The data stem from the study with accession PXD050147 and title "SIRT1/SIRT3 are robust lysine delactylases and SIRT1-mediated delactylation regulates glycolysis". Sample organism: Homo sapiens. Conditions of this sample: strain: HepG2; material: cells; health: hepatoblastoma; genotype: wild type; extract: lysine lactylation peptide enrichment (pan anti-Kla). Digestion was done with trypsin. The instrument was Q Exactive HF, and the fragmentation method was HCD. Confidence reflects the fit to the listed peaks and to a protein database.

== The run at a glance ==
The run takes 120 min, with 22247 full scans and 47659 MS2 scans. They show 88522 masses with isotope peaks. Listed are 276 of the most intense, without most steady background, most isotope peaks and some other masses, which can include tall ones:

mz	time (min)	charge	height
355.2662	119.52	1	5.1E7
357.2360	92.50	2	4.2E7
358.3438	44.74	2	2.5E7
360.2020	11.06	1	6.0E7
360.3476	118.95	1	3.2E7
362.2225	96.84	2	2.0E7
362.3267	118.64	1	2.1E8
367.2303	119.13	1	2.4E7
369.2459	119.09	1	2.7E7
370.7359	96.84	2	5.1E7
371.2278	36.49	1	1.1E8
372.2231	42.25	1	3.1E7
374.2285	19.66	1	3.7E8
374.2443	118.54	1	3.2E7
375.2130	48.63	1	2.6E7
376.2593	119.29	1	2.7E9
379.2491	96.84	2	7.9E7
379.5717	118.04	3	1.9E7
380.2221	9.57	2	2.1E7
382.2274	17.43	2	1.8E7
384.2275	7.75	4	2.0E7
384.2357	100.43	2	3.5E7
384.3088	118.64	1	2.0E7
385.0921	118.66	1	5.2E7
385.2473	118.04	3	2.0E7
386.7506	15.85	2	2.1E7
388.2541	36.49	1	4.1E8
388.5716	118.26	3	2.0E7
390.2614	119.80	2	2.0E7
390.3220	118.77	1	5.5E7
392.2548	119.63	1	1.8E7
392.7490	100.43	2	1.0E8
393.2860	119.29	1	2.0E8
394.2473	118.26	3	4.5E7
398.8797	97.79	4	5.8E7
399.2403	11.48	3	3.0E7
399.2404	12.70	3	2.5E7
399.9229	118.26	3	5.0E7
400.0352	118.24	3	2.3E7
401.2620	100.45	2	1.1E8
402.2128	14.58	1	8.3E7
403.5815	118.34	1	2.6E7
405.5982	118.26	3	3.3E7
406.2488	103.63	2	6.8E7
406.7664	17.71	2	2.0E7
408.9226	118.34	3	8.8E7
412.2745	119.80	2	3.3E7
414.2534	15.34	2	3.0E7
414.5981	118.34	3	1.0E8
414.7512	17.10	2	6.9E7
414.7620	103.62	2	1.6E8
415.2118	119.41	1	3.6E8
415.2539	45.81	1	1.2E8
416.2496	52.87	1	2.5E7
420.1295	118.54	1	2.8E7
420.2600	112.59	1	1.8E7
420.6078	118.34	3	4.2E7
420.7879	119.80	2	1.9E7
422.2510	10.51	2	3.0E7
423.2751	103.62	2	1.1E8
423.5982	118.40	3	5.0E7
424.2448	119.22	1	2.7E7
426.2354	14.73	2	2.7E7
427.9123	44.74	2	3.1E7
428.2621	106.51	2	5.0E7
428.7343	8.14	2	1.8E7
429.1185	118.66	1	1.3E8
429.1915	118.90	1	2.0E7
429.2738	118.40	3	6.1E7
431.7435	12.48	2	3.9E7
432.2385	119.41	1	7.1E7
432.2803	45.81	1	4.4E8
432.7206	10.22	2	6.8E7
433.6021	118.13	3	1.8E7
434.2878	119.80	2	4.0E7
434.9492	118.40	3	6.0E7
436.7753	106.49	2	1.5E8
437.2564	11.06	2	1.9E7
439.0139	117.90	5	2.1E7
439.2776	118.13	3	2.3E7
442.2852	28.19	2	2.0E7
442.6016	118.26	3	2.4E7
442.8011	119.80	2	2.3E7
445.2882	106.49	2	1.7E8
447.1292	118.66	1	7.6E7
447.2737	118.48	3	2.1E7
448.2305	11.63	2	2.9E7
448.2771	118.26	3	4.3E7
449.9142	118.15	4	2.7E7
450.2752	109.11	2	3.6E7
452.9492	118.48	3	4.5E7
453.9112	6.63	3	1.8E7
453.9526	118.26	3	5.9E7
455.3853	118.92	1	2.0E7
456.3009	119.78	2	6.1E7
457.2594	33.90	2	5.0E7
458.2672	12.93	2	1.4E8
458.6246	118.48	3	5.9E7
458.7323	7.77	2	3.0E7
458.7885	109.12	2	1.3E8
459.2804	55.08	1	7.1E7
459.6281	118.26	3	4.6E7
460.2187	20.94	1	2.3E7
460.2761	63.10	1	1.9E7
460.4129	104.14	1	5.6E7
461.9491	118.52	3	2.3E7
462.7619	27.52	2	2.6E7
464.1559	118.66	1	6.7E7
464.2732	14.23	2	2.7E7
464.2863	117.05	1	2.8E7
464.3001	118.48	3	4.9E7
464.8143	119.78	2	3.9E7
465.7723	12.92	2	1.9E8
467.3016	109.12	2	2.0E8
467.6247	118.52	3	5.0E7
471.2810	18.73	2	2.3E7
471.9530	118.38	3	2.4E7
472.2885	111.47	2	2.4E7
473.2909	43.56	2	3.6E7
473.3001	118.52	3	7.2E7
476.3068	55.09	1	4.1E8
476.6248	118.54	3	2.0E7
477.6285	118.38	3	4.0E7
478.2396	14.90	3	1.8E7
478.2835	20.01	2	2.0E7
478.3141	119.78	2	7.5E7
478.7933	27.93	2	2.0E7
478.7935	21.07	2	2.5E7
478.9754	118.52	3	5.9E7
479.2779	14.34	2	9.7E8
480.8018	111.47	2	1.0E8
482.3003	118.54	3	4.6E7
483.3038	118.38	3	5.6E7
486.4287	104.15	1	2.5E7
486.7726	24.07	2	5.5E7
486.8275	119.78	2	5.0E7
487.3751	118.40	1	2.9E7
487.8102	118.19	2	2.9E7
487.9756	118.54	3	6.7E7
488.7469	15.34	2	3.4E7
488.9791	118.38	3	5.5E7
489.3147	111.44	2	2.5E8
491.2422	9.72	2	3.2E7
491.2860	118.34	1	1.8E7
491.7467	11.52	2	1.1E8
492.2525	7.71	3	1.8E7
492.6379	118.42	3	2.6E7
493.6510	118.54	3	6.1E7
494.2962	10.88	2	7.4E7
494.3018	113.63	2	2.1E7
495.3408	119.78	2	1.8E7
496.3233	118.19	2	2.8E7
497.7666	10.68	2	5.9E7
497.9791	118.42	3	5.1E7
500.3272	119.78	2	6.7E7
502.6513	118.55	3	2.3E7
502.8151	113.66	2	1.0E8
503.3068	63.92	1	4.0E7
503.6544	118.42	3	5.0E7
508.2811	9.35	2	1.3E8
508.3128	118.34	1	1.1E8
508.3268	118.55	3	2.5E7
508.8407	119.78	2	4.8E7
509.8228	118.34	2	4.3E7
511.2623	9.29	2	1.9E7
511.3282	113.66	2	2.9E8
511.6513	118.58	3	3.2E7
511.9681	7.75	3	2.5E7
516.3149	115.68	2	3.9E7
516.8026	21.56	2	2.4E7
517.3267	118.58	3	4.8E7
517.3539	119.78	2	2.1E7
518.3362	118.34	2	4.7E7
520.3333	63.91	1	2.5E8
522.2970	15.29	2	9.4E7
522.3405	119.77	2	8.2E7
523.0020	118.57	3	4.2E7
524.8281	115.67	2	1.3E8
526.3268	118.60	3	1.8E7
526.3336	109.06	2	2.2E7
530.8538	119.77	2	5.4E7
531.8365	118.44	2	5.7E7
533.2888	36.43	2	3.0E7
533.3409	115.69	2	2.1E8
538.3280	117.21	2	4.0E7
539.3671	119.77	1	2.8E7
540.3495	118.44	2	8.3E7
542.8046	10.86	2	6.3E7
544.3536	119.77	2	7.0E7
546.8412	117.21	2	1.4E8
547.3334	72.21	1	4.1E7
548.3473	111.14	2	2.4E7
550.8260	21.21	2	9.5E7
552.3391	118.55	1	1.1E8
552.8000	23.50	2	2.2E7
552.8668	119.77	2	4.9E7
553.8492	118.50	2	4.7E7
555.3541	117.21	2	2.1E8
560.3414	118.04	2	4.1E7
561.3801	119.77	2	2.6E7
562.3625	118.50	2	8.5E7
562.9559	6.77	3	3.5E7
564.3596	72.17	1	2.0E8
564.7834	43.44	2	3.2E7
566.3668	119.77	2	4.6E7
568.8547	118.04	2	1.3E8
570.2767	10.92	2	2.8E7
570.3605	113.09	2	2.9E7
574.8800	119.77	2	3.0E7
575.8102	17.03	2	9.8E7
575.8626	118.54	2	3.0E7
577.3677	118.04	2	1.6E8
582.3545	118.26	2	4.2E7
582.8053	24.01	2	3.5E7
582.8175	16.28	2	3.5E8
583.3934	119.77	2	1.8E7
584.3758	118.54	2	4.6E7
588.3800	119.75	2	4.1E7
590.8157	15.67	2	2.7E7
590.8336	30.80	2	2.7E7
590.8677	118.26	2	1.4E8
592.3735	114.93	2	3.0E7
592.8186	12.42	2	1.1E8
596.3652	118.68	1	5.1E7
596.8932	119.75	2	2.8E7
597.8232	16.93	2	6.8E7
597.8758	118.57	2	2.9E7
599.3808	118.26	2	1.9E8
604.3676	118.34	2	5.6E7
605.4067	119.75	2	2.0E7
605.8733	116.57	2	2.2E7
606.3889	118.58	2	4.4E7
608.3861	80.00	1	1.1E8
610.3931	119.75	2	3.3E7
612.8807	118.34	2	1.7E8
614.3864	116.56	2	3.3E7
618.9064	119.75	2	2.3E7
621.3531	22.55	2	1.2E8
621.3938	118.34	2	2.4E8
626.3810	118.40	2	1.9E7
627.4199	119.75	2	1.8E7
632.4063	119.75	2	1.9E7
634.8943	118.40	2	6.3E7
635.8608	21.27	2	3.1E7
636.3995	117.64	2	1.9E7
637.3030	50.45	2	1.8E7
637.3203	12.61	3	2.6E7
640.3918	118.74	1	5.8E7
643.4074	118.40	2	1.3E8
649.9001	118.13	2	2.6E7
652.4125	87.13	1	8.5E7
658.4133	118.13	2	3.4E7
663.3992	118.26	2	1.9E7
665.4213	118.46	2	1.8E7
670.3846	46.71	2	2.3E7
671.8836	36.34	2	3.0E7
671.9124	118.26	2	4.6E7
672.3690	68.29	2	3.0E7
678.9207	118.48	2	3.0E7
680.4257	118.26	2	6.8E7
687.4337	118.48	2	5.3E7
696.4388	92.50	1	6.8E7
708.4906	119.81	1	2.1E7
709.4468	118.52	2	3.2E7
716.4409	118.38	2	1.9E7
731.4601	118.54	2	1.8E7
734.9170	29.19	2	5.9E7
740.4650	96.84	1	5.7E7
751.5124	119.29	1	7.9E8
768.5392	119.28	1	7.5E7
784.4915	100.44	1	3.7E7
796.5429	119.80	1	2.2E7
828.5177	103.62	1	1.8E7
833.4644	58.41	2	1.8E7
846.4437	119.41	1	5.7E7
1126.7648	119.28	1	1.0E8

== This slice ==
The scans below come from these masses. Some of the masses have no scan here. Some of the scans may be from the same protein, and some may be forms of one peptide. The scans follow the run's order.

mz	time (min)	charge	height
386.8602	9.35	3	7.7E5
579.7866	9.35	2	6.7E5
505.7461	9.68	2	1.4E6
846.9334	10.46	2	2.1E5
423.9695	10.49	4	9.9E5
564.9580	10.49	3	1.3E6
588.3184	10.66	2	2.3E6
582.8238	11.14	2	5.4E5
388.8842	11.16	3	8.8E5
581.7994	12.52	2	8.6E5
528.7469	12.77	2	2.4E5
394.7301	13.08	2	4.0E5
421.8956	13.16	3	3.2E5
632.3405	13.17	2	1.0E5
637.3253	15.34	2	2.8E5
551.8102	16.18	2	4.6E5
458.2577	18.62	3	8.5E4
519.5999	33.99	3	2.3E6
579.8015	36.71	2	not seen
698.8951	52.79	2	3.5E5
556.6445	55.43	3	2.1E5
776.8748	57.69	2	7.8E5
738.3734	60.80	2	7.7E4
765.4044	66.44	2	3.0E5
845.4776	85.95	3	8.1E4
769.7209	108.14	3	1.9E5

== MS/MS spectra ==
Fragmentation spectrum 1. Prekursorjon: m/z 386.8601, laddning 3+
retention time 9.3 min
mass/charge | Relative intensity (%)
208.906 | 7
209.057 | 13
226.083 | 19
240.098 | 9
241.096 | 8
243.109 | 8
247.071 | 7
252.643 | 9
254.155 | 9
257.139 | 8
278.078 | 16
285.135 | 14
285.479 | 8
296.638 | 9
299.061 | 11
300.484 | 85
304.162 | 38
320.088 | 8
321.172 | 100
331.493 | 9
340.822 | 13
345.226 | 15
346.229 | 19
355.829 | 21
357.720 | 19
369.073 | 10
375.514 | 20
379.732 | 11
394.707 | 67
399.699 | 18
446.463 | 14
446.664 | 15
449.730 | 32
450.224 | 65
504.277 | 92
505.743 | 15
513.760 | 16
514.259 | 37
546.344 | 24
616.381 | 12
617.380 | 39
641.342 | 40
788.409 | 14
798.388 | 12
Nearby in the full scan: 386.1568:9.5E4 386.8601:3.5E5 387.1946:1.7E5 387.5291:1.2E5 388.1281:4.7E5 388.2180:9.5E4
Fragment assignments:
b2-NH3	226.083
b2	243.109
y3²⁺	252.643
int. FH-CO	257.139
int. FH	285.135
y2	304.162
y4²⁺	321.172
y5²⁺	394.707
y6-H2O²⁺	449.730
y6-NH3²⁺	450.224
y3	504.277
y7-H2O²⁺	513.760
y4	641.342
y5	788.409
ID: NQQFHK[Lactyl]ER
Estimated probability: 0.75
Next best: none found
From: Non-POU domain-containing octamer-binding protein (NONO, Q15233), if the peptide is right

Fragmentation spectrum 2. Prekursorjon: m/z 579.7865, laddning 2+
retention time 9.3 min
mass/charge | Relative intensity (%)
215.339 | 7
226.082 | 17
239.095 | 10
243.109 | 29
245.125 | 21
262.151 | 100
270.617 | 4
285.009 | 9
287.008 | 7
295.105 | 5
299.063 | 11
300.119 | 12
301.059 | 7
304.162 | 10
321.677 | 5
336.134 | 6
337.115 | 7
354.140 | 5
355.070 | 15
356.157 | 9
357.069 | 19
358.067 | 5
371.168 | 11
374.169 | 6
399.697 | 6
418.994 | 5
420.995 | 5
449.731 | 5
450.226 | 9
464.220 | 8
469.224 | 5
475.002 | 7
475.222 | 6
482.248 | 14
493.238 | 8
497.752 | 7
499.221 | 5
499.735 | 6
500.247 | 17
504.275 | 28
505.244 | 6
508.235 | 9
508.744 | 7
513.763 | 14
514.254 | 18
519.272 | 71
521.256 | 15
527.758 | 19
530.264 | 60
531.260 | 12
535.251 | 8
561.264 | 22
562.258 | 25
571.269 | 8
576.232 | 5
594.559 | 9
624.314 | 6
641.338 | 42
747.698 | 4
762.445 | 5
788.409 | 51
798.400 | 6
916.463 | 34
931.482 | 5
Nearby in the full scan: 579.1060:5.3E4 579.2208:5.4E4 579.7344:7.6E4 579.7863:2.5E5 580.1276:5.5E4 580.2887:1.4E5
Fragment assignments:
b2-NH3	226.082
b2	243.109
y2	304.162
b3-NH3	354.140
b3	371.168
y6-H2O²⁺	449.731
y6-NH3²⁺	450.226
y3	504.275
y7-H2O²⁺	513.763
y7-NH3²⁺	514.254
precursor-NH3²⁺	571.269
y4-NH3	624.314
y4	641.338
y5	788.409
y6	916.463
ID: NQQFHK[Lactyl]ER
Estimated probability: 0.75
Next best: none found
From: Non-POU domain-containing octamer-binding protein (NONO, Q15233), if the peptide is right

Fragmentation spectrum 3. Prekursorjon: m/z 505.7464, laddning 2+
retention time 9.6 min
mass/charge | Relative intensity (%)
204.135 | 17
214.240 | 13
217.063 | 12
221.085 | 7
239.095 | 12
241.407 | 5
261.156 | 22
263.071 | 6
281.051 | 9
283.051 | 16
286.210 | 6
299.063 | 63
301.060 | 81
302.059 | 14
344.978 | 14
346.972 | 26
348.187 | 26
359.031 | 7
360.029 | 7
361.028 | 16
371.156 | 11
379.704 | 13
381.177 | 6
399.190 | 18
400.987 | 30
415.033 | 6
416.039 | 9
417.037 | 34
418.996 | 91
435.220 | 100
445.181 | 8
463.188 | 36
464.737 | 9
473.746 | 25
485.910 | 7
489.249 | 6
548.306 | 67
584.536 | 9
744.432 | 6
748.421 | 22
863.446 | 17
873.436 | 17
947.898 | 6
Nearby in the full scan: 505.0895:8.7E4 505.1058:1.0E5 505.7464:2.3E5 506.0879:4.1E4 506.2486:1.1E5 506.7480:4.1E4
Fragment assignments:
y2	204.135
y3	261.156
b2	263.071
y4	348.187
b3-CH4SO	399.190
y5	435.220
b3-H2O	445.181
b3	463.188
precursor-CH4SO²⁺	473.746
y6	548.306
y7	748.421
y8	863.446
ID: M[Oxidation]DK[Lactyl]ISSGGK
Estimated probability: 0.90
Next best: none found
From: THO complex subunit 2 (THOC2, Q8NI27)

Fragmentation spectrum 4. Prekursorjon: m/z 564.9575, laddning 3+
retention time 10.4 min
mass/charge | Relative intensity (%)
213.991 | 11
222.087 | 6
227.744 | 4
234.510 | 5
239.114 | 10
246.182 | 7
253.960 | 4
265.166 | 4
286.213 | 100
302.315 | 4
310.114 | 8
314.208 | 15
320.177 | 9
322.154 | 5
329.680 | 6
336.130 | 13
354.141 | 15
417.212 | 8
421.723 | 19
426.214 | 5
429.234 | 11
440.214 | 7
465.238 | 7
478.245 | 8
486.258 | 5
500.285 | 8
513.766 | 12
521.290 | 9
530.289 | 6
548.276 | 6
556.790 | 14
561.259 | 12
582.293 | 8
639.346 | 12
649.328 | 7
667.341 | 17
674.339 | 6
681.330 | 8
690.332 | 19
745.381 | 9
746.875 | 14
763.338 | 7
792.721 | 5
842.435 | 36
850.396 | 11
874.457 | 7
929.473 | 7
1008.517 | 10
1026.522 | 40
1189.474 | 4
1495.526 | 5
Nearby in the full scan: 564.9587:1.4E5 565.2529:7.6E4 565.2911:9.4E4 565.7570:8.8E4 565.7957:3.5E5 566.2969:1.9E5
Fragment assignments:
int. TH	239.114
y2	246.182
a2	286.213
b2	314.208
int. HPS	322.154
y6²⁺	329.680
int. DTH-H2O	336.130
int. DTH	354.141
b7-H2O²⁺	417.212
y8²⁺	421.723
b7²⁺	426.214
b3	429.234
y9²⁺	465.238
y10²⁺	513.766
y5	521.290
b4	530.289
y11²⁺	582.293
a5	639.346
b5-H2O	649.328
b5	667.341
y13-H2O²⁺	681.330
y13²⁺	690.332
y7	745.381
y14²⁺	746.875
y8	842.435
y9	929.473
y10-H2O	1008.517
y10	1026.522
ID: K[Lactyl]IDTHPSPSHSSTVK
Estimated probability: 0.90
Next best: none found
From: THO complex subunit 2 (THOC2, Q8NI27)

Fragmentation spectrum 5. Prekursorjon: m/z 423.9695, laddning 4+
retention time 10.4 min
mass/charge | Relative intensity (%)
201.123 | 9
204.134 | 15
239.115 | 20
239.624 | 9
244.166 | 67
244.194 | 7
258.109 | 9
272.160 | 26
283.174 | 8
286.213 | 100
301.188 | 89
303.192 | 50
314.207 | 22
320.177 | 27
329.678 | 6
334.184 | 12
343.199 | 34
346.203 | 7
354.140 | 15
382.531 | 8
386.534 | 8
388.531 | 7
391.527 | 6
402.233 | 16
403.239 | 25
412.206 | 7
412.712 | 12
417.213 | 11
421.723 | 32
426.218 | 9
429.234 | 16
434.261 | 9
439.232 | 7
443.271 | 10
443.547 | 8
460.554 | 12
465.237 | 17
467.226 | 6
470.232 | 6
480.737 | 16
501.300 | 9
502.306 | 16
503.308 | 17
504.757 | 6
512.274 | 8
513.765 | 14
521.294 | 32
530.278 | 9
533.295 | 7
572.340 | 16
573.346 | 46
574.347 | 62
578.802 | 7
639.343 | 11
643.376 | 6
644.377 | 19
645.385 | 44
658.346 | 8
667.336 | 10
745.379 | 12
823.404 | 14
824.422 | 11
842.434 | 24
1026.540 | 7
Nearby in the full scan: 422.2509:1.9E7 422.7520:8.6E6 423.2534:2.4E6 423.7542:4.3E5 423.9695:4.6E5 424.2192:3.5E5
The same neutral mass as scan 4, in a different charge state and at about the same time. Recurring here: that scan's y5, y6²⁺, y7, y8, y8²⁺, y9²⁺, y10 and y10²⁺.
Fragment assignments:
a2	286.213
b2	314.207
y6²⁺	329.678
int. DTH	354.140
y11³⁺	388.531
b10³⁺	391.527
b3-NH3	412.206
y8-H2O²⁺	412.712
b7-H2O²⁺	417.213
y8²⁺	421.723
b7²⁺	426.218
b3	429.234
y4	434.261
y13³⁺	460.554
y9²⁺	465.237
int. IDTH	467.226
y10-H2O²⁺	504.757
b4-H2O	512.274
y10²⁺	513.765
y5	521.294
b4	530.278
a5	639.343
y6	658.346
b5	667.336
y7	745.379
y8-H2O	824.422
y8	842.434
y10	1026.540
ID: K[Lactyl]IDTHPSPSHSSTVK
Estimated probability: 0.85
Next best: none found
From: THO complex subunit 2 (THOC2, Q8NI27)

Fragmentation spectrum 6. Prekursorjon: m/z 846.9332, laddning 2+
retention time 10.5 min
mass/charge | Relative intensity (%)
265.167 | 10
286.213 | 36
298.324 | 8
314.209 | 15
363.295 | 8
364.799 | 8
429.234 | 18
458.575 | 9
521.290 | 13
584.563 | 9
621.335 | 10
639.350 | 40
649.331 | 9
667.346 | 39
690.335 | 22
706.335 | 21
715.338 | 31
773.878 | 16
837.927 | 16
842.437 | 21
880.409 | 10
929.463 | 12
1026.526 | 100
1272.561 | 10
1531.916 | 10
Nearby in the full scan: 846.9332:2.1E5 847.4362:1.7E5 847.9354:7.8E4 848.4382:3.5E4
Same neutral mass as scan 4, at another charge and at about the same time. Shared peaks include that scan's b2, b3, b5, y5, y8, y9, y10 and y13²⁺.
Fragment assignments:
a2	286.213
b2	314.209
b3	429.234
y5	521.290
a5	639.350
b5-H2O	649.331
b5	667.346
y13²⁺	690.335
b13-H2O²⁺	715.338
b14²⁺	773.878
precursor-H2O²⁺	837.927
y8	842.437
y9	929.463
y10	1026.526
ID: K[Lactyl]IDTHPSPSHSSTVK
Estimated probability: 0.90
Next best: none found
From: THO complex subunit 2 (THOC2, Q8NI27)

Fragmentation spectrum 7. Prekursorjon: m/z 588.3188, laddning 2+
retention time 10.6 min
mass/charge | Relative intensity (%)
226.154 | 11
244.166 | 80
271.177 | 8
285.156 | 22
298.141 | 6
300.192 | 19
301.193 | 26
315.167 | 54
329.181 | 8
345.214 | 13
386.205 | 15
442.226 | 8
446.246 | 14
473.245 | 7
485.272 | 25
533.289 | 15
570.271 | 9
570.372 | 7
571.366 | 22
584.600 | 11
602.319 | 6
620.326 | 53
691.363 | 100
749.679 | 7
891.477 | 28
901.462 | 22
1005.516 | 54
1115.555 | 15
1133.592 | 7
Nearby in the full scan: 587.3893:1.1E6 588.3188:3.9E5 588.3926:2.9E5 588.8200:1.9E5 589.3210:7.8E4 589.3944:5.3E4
Fragment assignments:
y2-H2O	226.154
y2	244.166
b3	285.156
int. NK[Lactyl]	315.167
y3	345.214
int. NK[Lactyl]A	386.205
y8²⁺	446.246
b4	485.272
y5	533.289
y6-H2O	602.319
y6	620.326
y7	691.363
y8	891.477
y9	1005.516
ID: AVNK[Lactyl]ASSTTPK
Estimated probability: 0.90
Next best: none found
From: THO complex subunit 2 (THOC2, Q8NI27)

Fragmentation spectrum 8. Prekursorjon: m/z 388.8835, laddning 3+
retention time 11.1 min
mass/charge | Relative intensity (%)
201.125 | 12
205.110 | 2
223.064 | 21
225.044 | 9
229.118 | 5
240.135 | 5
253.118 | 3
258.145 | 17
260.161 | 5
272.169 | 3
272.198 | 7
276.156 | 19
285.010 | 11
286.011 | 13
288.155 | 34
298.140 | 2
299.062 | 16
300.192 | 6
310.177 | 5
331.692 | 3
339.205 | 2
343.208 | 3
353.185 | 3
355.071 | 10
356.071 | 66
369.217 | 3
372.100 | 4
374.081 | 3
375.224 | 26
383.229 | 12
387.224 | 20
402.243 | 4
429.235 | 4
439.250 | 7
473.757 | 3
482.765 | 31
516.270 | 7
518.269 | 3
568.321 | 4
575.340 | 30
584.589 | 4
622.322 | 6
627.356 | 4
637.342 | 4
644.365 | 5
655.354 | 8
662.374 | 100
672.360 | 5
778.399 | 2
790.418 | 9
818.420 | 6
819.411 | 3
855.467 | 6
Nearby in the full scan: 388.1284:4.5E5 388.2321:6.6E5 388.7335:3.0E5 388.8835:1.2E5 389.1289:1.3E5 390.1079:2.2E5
Fragment assignments:
a2	260.161
b4²⁺	272.169
b2	288.155
y2	310.177
int. SVR	343.208
b3-H2O	369.217
b3	387.224
y8²⁺	439.250
y9-H2O²⁺	473.757
y9²⁺	482.765
y6	622.322
b8	855.467
ID: K[Lactyl]SVRPGASYK
Estimated probability: 0.75
Next best: none found
From: Periphilin-1 (PPHLN1, Q8NEY8), if the peptide is right

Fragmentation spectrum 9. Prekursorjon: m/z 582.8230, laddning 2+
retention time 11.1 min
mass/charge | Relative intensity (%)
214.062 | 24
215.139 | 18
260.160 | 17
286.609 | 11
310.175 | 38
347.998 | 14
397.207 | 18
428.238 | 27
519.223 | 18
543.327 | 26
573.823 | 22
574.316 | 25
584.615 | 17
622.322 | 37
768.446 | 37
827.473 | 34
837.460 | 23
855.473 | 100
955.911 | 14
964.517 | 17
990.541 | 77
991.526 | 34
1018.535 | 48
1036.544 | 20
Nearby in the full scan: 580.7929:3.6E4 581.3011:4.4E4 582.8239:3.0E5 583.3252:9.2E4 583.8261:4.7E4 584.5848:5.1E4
Fragment assignments:
a2	260.160
y2	310.175
y3	397.207
b8²⁺	428.238
b4	543.327
precursor-H2O²⁺	573.823
precursor-NH3²⁺	574.316
y6	622.322
b7	768.446
a8	827.473
b8-H2O	837.460
b8	855.473
y9	964.517
a9	990.541
b9	1018.535
ID: K[Lactyl]SVRPGASYK
Estimated probability: 0.75
Next best: none found
From: Periphilin-1 (PPHLN1, Q8NEY8), if the peptide is right

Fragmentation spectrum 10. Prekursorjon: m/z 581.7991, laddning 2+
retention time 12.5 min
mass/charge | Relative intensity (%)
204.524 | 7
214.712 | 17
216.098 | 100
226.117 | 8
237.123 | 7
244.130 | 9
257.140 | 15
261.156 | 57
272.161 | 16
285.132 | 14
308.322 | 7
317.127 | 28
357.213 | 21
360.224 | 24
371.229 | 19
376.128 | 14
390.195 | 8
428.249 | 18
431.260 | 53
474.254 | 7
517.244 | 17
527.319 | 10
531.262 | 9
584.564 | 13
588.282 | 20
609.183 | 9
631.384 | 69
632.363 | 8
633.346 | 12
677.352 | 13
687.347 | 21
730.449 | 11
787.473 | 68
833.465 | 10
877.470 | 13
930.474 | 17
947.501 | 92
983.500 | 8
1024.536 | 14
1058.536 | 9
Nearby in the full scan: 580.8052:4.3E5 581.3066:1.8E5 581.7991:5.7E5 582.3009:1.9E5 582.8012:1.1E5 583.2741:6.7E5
Fragment assignments:
b2	216.098
y2-NH3	244.130
y2	261.156
int. K[Lactyl]A	272.161
int. C[Carbamidomethyl]GV	317.127
y6-NH3²⁺	357.213
y3	360.224
int. VK[Lactyl]A	371.229
b3	376.128
int. GVK[Lactyl]A	428.249
y4	431.260
y8²⁺	474.254
int. C[Carbamidomethyl]GVK[Lactyl]	517.244
y5	631.384
y6	730.449
y7	787.473
y8-NH3	930.474
y8	947.501
y9-NH3	1058.536
ID: SQC[Carbamidomethyl]GVK[Lactyl]AVNK
Estimated probability: 0.90
Next best: none found
From: THO complex subunit 2 (THOC2, Q8NI27)

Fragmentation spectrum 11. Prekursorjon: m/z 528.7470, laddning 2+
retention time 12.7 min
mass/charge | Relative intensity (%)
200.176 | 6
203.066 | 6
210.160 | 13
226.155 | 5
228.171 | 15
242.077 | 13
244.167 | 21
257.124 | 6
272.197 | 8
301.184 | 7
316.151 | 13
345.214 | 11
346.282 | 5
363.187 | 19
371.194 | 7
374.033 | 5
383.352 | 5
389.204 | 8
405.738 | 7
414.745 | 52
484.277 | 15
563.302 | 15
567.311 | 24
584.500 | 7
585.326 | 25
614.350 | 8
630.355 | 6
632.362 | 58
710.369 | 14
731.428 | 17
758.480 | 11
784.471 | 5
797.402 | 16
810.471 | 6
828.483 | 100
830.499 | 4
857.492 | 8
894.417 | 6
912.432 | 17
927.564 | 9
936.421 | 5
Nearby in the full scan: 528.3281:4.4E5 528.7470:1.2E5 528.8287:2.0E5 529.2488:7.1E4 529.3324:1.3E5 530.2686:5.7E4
Fragment assignments:
b3-H2O	242.077
y3	363.187
y4	563.302
y5	710.369
y6	797.402
y7-H2O	894.417
y7	912.432
ID: GSDSFK[Lactyl]SEK
Estimated probability: 0.90
Next best: none found
From: THO complex subunit 2 (THOC2, Q8NI27)

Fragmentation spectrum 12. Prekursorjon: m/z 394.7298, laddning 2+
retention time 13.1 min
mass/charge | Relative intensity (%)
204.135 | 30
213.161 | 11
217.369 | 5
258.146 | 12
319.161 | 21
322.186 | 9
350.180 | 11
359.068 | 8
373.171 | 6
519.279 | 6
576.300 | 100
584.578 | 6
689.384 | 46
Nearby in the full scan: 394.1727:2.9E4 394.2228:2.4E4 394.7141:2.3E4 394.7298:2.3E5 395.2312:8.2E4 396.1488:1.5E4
Fragment assignments:
y2	204.135
b2	213.161
int. GK[Lactyl]	258.146
y3	319.161
int. GK[Lactyl]D	373.171
y4	519.279
y5	576.300
y6	689.384
ID: VLGK[Lactyl]DGK
Estimated probability: 0.90
Next best: none found
From: THO complex subunit 2 (THOC2, Q8NI27) (or a close relative)

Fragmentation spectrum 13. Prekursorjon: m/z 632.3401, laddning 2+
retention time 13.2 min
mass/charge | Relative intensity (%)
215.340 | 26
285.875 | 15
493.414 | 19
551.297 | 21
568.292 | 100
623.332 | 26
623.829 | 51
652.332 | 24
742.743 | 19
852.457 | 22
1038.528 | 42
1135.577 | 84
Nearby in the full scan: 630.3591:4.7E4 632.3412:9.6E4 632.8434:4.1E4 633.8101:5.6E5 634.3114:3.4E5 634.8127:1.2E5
Fragment assignments:
y4	551.297
y9²⁺	568.292
precursor-H2O²⁺	623.332
precursor-NH3²⁺	623.829
y5	652.332
y6	852.457
y8	1038.528
y9	1135.577
ID: KPGEK[Lactyl]TFTQR
Estimated probability: 0.90
Next best: none found
From: Non-POU domain-containing octamer-binding protein (NONO, Q15233)

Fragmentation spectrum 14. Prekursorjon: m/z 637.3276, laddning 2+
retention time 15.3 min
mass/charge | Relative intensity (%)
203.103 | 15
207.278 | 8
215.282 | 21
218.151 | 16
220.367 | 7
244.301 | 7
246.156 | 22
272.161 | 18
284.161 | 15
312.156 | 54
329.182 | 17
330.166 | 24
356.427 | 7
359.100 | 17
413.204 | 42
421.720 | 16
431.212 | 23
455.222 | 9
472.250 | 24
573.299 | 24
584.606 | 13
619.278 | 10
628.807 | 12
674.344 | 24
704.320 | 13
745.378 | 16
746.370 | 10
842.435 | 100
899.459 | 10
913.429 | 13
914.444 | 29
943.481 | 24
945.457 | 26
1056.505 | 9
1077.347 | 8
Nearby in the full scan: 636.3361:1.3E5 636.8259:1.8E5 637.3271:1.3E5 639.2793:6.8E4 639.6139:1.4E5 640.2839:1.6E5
Fragment assignments:
int. TT	203.103
y2	246.156
b2-H2O	312.156
b2	330.166
b3-H2O	413.204
y8²⁺	421.720
b3	431.212
y4-NH3	455.222
y4	472.250
y5	573.299
y6	674.344
y7	745.378
y8	842.435
y9	943.481
ID: EK[Lactyl]TPATTPEAR at M+1
Estimated probability: 0.90
Next best: none found
From: THO complex subunit 2 (THOC2, Q8NI27)

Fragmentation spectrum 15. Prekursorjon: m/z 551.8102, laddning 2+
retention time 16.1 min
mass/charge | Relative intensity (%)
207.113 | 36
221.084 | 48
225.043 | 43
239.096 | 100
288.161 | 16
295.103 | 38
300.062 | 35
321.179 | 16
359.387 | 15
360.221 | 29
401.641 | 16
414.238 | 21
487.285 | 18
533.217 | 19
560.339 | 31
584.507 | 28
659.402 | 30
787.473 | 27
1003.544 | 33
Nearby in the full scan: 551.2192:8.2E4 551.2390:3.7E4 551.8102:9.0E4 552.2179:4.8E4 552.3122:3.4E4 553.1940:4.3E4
Fragment assignments:
a3	288.161
y3	360.221
y4	560.339
y5	659.402
y6	787.473
y8	1003.544
ID: VSEQVK[Lactyl]NVK
Estimated probability: 0.90
Next best: none found
From: Peptidyl-prolyl cis-trans isomerase FKBP3 (FKBP3, Q00688)

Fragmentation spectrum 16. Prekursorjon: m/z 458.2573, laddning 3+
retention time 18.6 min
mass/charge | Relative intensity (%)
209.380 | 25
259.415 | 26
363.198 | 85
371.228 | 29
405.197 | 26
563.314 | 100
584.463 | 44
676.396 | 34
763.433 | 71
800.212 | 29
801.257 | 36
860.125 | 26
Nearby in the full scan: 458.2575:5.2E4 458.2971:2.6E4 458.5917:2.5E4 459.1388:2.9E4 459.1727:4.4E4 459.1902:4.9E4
Fragment assignments:
y3	363.198
y4	563.314
y5	676.396
y6	763.433
ID: ERPVQSLK[Lactyl]TSR
Estimated probability: 0.40
Next best: none found
From: Periphilin-1 (PPHLN1, Q8NEY8), if the peptide is right

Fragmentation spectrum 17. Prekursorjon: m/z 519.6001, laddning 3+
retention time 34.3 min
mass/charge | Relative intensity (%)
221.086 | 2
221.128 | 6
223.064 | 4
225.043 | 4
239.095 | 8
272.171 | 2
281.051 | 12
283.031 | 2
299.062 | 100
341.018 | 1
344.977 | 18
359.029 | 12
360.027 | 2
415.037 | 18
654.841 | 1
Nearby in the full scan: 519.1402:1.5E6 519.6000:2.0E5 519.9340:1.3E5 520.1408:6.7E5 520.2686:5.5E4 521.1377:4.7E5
Fragment assignments:
a2	221.128
y2	272.171
y10²⁺	654.841
ID: TFNLEK[Lactyl]QNHTPR
Estimated probability: 0.35
Next best: none found
From: Non-POU domain-containing octamer-binding protein (NONO, Q15233), if the peptide is right

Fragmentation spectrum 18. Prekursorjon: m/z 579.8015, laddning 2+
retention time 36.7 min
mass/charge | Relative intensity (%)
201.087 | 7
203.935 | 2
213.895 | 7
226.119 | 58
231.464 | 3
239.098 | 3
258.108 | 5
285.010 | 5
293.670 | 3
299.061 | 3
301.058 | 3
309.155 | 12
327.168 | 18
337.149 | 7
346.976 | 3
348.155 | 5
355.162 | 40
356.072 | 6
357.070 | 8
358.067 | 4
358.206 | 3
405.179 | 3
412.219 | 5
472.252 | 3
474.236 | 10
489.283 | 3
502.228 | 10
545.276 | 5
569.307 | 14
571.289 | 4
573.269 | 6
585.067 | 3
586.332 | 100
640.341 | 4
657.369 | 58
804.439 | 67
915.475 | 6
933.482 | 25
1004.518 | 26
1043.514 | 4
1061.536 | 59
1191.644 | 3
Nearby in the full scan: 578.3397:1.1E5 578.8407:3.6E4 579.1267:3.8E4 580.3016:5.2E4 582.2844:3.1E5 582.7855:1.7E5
Fragment assignments:
int. AE	201.087
b3	226.119
int. GAE	258.108
a4	327.168
b4-H2O	337.149
int. AEF	348.155
b4	355.162
y2-NH3	358.206
int. GAEF	405.179
int. PNK[Lactyl]	412.219
y3-NH3	472.252
a5	474.236
y3	489.283
b5	502.228
a6	545.276
y4-NH3	569.307
precursor-NH3²⁺	571.289
b6	573.269
y4	586.332
y5-NH3	640.341
y5	657.369
y6	804.439
y7-H2O	915.475
y7	933.482
y8	1004.518
y9	1061.536
ID: PGAEFAPNK[Lactyl]R
Estimated probability: 0.90
Next best: none found
From: Non-POU domain-containing octamer-binding protein (NONO, Q15233)

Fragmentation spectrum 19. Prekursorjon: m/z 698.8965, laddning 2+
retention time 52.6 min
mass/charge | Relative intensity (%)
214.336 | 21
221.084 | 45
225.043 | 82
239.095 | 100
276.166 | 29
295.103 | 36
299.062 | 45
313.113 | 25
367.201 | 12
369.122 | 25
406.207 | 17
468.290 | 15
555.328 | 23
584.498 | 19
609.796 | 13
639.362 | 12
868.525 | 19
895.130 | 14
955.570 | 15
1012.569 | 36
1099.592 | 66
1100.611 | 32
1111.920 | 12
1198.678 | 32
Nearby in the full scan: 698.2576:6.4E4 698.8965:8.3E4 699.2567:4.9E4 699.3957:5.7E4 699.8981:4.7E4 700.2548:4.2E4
Fragment assignments:
b4-H2O	367.201
y4	468.290
y5	555.328
y12-H2O²⁺	639.362
y7	868.525
y8	955.570
y9	1012.569
y10	1099.592
y11	1198.678
ID: TPVSGSLK[Lactyl]SPVPR
Estimated probability: 0.75
Next best: none found
From: THO complex subunit 2 (THOC2, Q8NI27), if the peptide is right

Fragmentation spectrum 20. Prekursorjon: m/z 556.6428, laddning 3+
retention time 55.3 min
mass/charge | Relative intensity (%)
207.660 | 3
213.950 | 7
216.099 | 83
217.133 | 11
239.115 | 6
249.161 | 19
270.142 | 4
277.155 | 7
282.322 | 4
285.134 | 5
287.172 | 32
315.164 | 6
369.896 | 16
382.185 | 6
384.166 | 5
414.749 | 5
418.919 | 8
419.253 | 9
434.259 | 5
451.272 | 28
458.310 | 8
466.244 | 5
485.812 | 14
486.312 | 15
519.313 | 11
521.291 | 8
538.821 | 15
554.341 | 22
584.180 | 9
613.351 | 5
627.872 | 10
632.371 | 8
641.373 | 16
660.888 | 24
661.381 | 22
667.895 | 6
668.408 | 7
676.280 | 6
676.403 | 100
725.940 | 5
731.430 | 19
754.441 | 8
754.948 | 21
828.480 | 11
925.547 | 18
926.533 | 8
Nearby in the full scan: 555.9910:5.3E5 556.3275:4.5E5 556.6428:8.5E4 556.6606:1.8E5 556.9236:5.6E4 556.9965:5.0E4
Fragment assignments:
a2	249.161
b2	277.155
y7²⁺	414.749
y3	434.259
y4	521.291
y6	731.430
y7	828.480
y8	925.547
ID: LYINHTPPPLSK[Lactyl]SK at M+1
Estimated probability: 0.25
Next best: LYIN[Deamidated]HTPPPLSK[Lactyl]SK [0.15]
From: THO complex subunit 2 (THOC2, Q8NI27), if the peptide is right

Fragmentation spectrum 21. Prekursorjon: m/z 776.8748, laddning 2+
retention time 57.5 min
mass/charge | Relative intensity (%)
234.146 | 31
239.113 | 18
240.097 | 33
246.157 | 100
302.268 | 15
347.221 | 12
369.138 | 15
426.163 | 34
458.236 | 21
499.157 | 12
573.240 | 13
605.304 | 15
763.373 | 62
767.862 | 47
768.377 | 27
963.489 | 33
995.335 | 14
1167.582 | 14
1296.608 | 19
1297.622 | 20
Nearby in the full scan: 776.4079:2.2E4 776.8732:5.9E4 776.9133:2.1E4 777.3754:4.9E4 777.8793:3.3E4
Fragment assignments:
b2-H2O	239.113
b2-NH3	240.097
y2	246.157
b3-NH3	369.138
b4-NH3	426.163
y4	458.236
y5	605.304
y7	763.373
precursor-H2O²⁺	767.862
y8	963.489
y10	1167.582
ID: QQEGFK[Lactyl]GTFPDAR
Estimated probability: 0.90
Next best: none found
From: Non-POU domain-containing octamer-binding protein (NONO, Q15233)

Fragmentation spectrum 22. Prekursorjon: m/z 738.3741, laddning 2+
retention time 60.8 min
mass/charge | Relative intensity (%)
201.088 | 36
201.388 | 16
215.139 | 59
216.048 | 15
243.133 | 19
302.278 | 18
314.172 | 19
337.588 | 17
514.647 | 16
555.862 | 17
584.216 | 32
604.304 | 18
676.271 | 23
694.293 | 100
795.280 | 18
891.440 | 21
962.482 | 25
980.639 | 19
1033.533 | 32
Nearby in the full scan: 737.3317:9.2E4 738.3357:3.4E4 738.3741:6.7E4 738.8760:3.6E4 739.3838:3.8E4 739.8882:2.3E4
Fragment assignments:
a2	215.139
b2	243.133
b3	314.172
y5	604.304
y7	891.440
y8	962.482
y9	1033.533
ID: ELAEAASK[Lactyl]WAAEK
Estimated probability: 0.70
Next best: none found
From: Periphilin-1 (PPHLN1, Q8NEY8), if the peptide is right

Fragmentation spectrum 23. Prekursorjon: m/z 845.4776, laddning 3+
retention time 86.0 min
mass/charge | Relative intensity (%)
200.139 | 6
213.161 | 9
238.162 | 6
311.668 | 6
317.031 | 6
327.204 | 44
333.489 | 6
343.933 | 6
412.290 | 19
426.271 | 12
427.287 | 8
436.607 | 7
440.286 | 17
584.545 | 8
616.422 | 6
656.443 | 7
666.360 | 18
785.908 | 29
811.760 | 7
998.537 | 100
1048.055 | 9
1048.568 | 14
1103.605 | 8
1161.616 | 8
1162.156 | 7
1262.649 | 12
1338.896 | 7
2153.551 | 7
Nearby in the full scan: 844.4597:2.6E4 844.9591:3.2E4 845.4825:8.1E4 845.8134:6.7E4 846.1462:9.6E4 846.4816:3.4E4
Fragment assignments:
b2	213.161
b3	327.204
a4	412.290
int. PK[Lactyl]K	426.271
b4	440.286
y14²⁺	785.908
y17²⁺	998.537
y18²⁺	1048.055
y20²⁺	1161.616
ID: LVNIVPK[Lactyl]KPPLLDRPGEGSYNR
Estimated probability: 0.20
Next best: LVNIVPKK[Lactyl]PPLLDRPGEGSYNR [0.20]
From: Periphilin-1 (PPHLN1, Q8NEY8), if the peptide is right

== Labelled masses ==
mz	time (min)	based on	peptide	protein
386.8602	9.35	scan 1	NQQFHK[Lactyl]ER (uncertain)	NONO, if the peptide is right
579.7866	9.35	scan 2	NQQFHK[Lactyl]ER (uncertain)	NONO, if the peptide is right
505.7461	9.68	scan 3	M[Oxidation]DK[Lactyl]ISSGGK	THOC2
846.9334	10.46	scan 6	K[Lactyl]IDTHPSPSHSSTVK	THOC2
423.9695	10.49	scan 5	K[Lactyl]IDTHPSPSHSSTVK	THOC2
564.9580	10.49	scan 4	K[Lactyl]IDTHPSPSHSSTVK	THOC2
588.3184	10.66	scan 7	AVNK[Lactyl]ASSTTPK	THOC2
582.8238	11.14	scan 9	K[Lactyl]SVRPGASYK (uncertain)	PPHLN1, if the peptide is right
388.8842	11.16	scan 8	K[Lactyl]SVRPGASYK (uncertain)	PPHLN1, if the peptide is right
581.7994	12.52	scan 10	SQC[Carbamidomethyl]GVK[Lactyl]AVNK	THOC2
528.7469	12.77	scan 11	GSDSFK[Lactyl]SEK	THOC2
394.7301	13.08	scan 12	VLGK[Lactyl]DGK	THOC2 (or a close relative)
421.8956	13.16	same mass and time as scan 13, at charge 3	KPGEK[Lactyl]TFTQR	NONO
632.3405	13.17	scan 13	KPGEK[Lactyl]TFTQR	NONO
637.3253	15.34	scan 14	EK[Lactyl]TPATTPEAR at M+1	THOC2
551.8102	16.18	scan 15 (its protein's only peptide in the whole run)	VSEQVK[Lactyl]NVK	FKBP3 (rests on one peptide)
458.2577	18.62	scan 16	ERPVQSLK[Lactyl]TSR (only a guess)	PPHLN1, if the peptide is right
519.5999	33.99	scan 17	TFNLEK[Lactyl]QNHTPR (only a guess)	NONO, if the peptide is right
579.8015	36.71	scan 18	PGAEFAPNK[Lactyl]R	NONO
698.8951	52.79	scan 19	TPVSGSLK[Lactyl]SPVPR (uncertain)	THOC2, if the peptide is right
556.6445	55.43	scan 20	LYINHTPPPLSK[Lactyl]SK at M+1 (only a guess)	THOC2, if the peptide is right
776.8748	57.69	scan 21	QQEGFK[Lactyl]GTFPDAR	NONO
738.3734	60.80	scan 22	ELAEAASK[Lactyl]WAAEK (uncertain)	PPHLN1, if the peptide is right
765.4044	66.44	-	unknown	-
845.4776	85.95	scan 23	LVNIVPK[Lactyl]KPPLLDRPGEGSYNR (only a guess)	PPHLN1, if the peptide is right
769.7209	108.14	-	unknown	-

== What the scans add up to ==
- Scans 3, 4, 5, 6, 7, 10, 11, 12 and 14: 7 peptides of THO complex subunit 2 (THOC2, Q8NI27). These scans cover residues 1234-1250, 1283-1300, 1411-1425 and 1541-1558 of its 1593 residues. 1 of the peptides could also come from a close relative. Scans 19 and 20 may belong here too.
- Scans 13, 18 and 21: 3 peptides of Non-POU domain-containing octamer-binding protein (NONO, Q15233). These scans cover residues 64-73, 366-378 and 459-468 of its 471 residues. Scans 1, 2 and 17 may belong here too.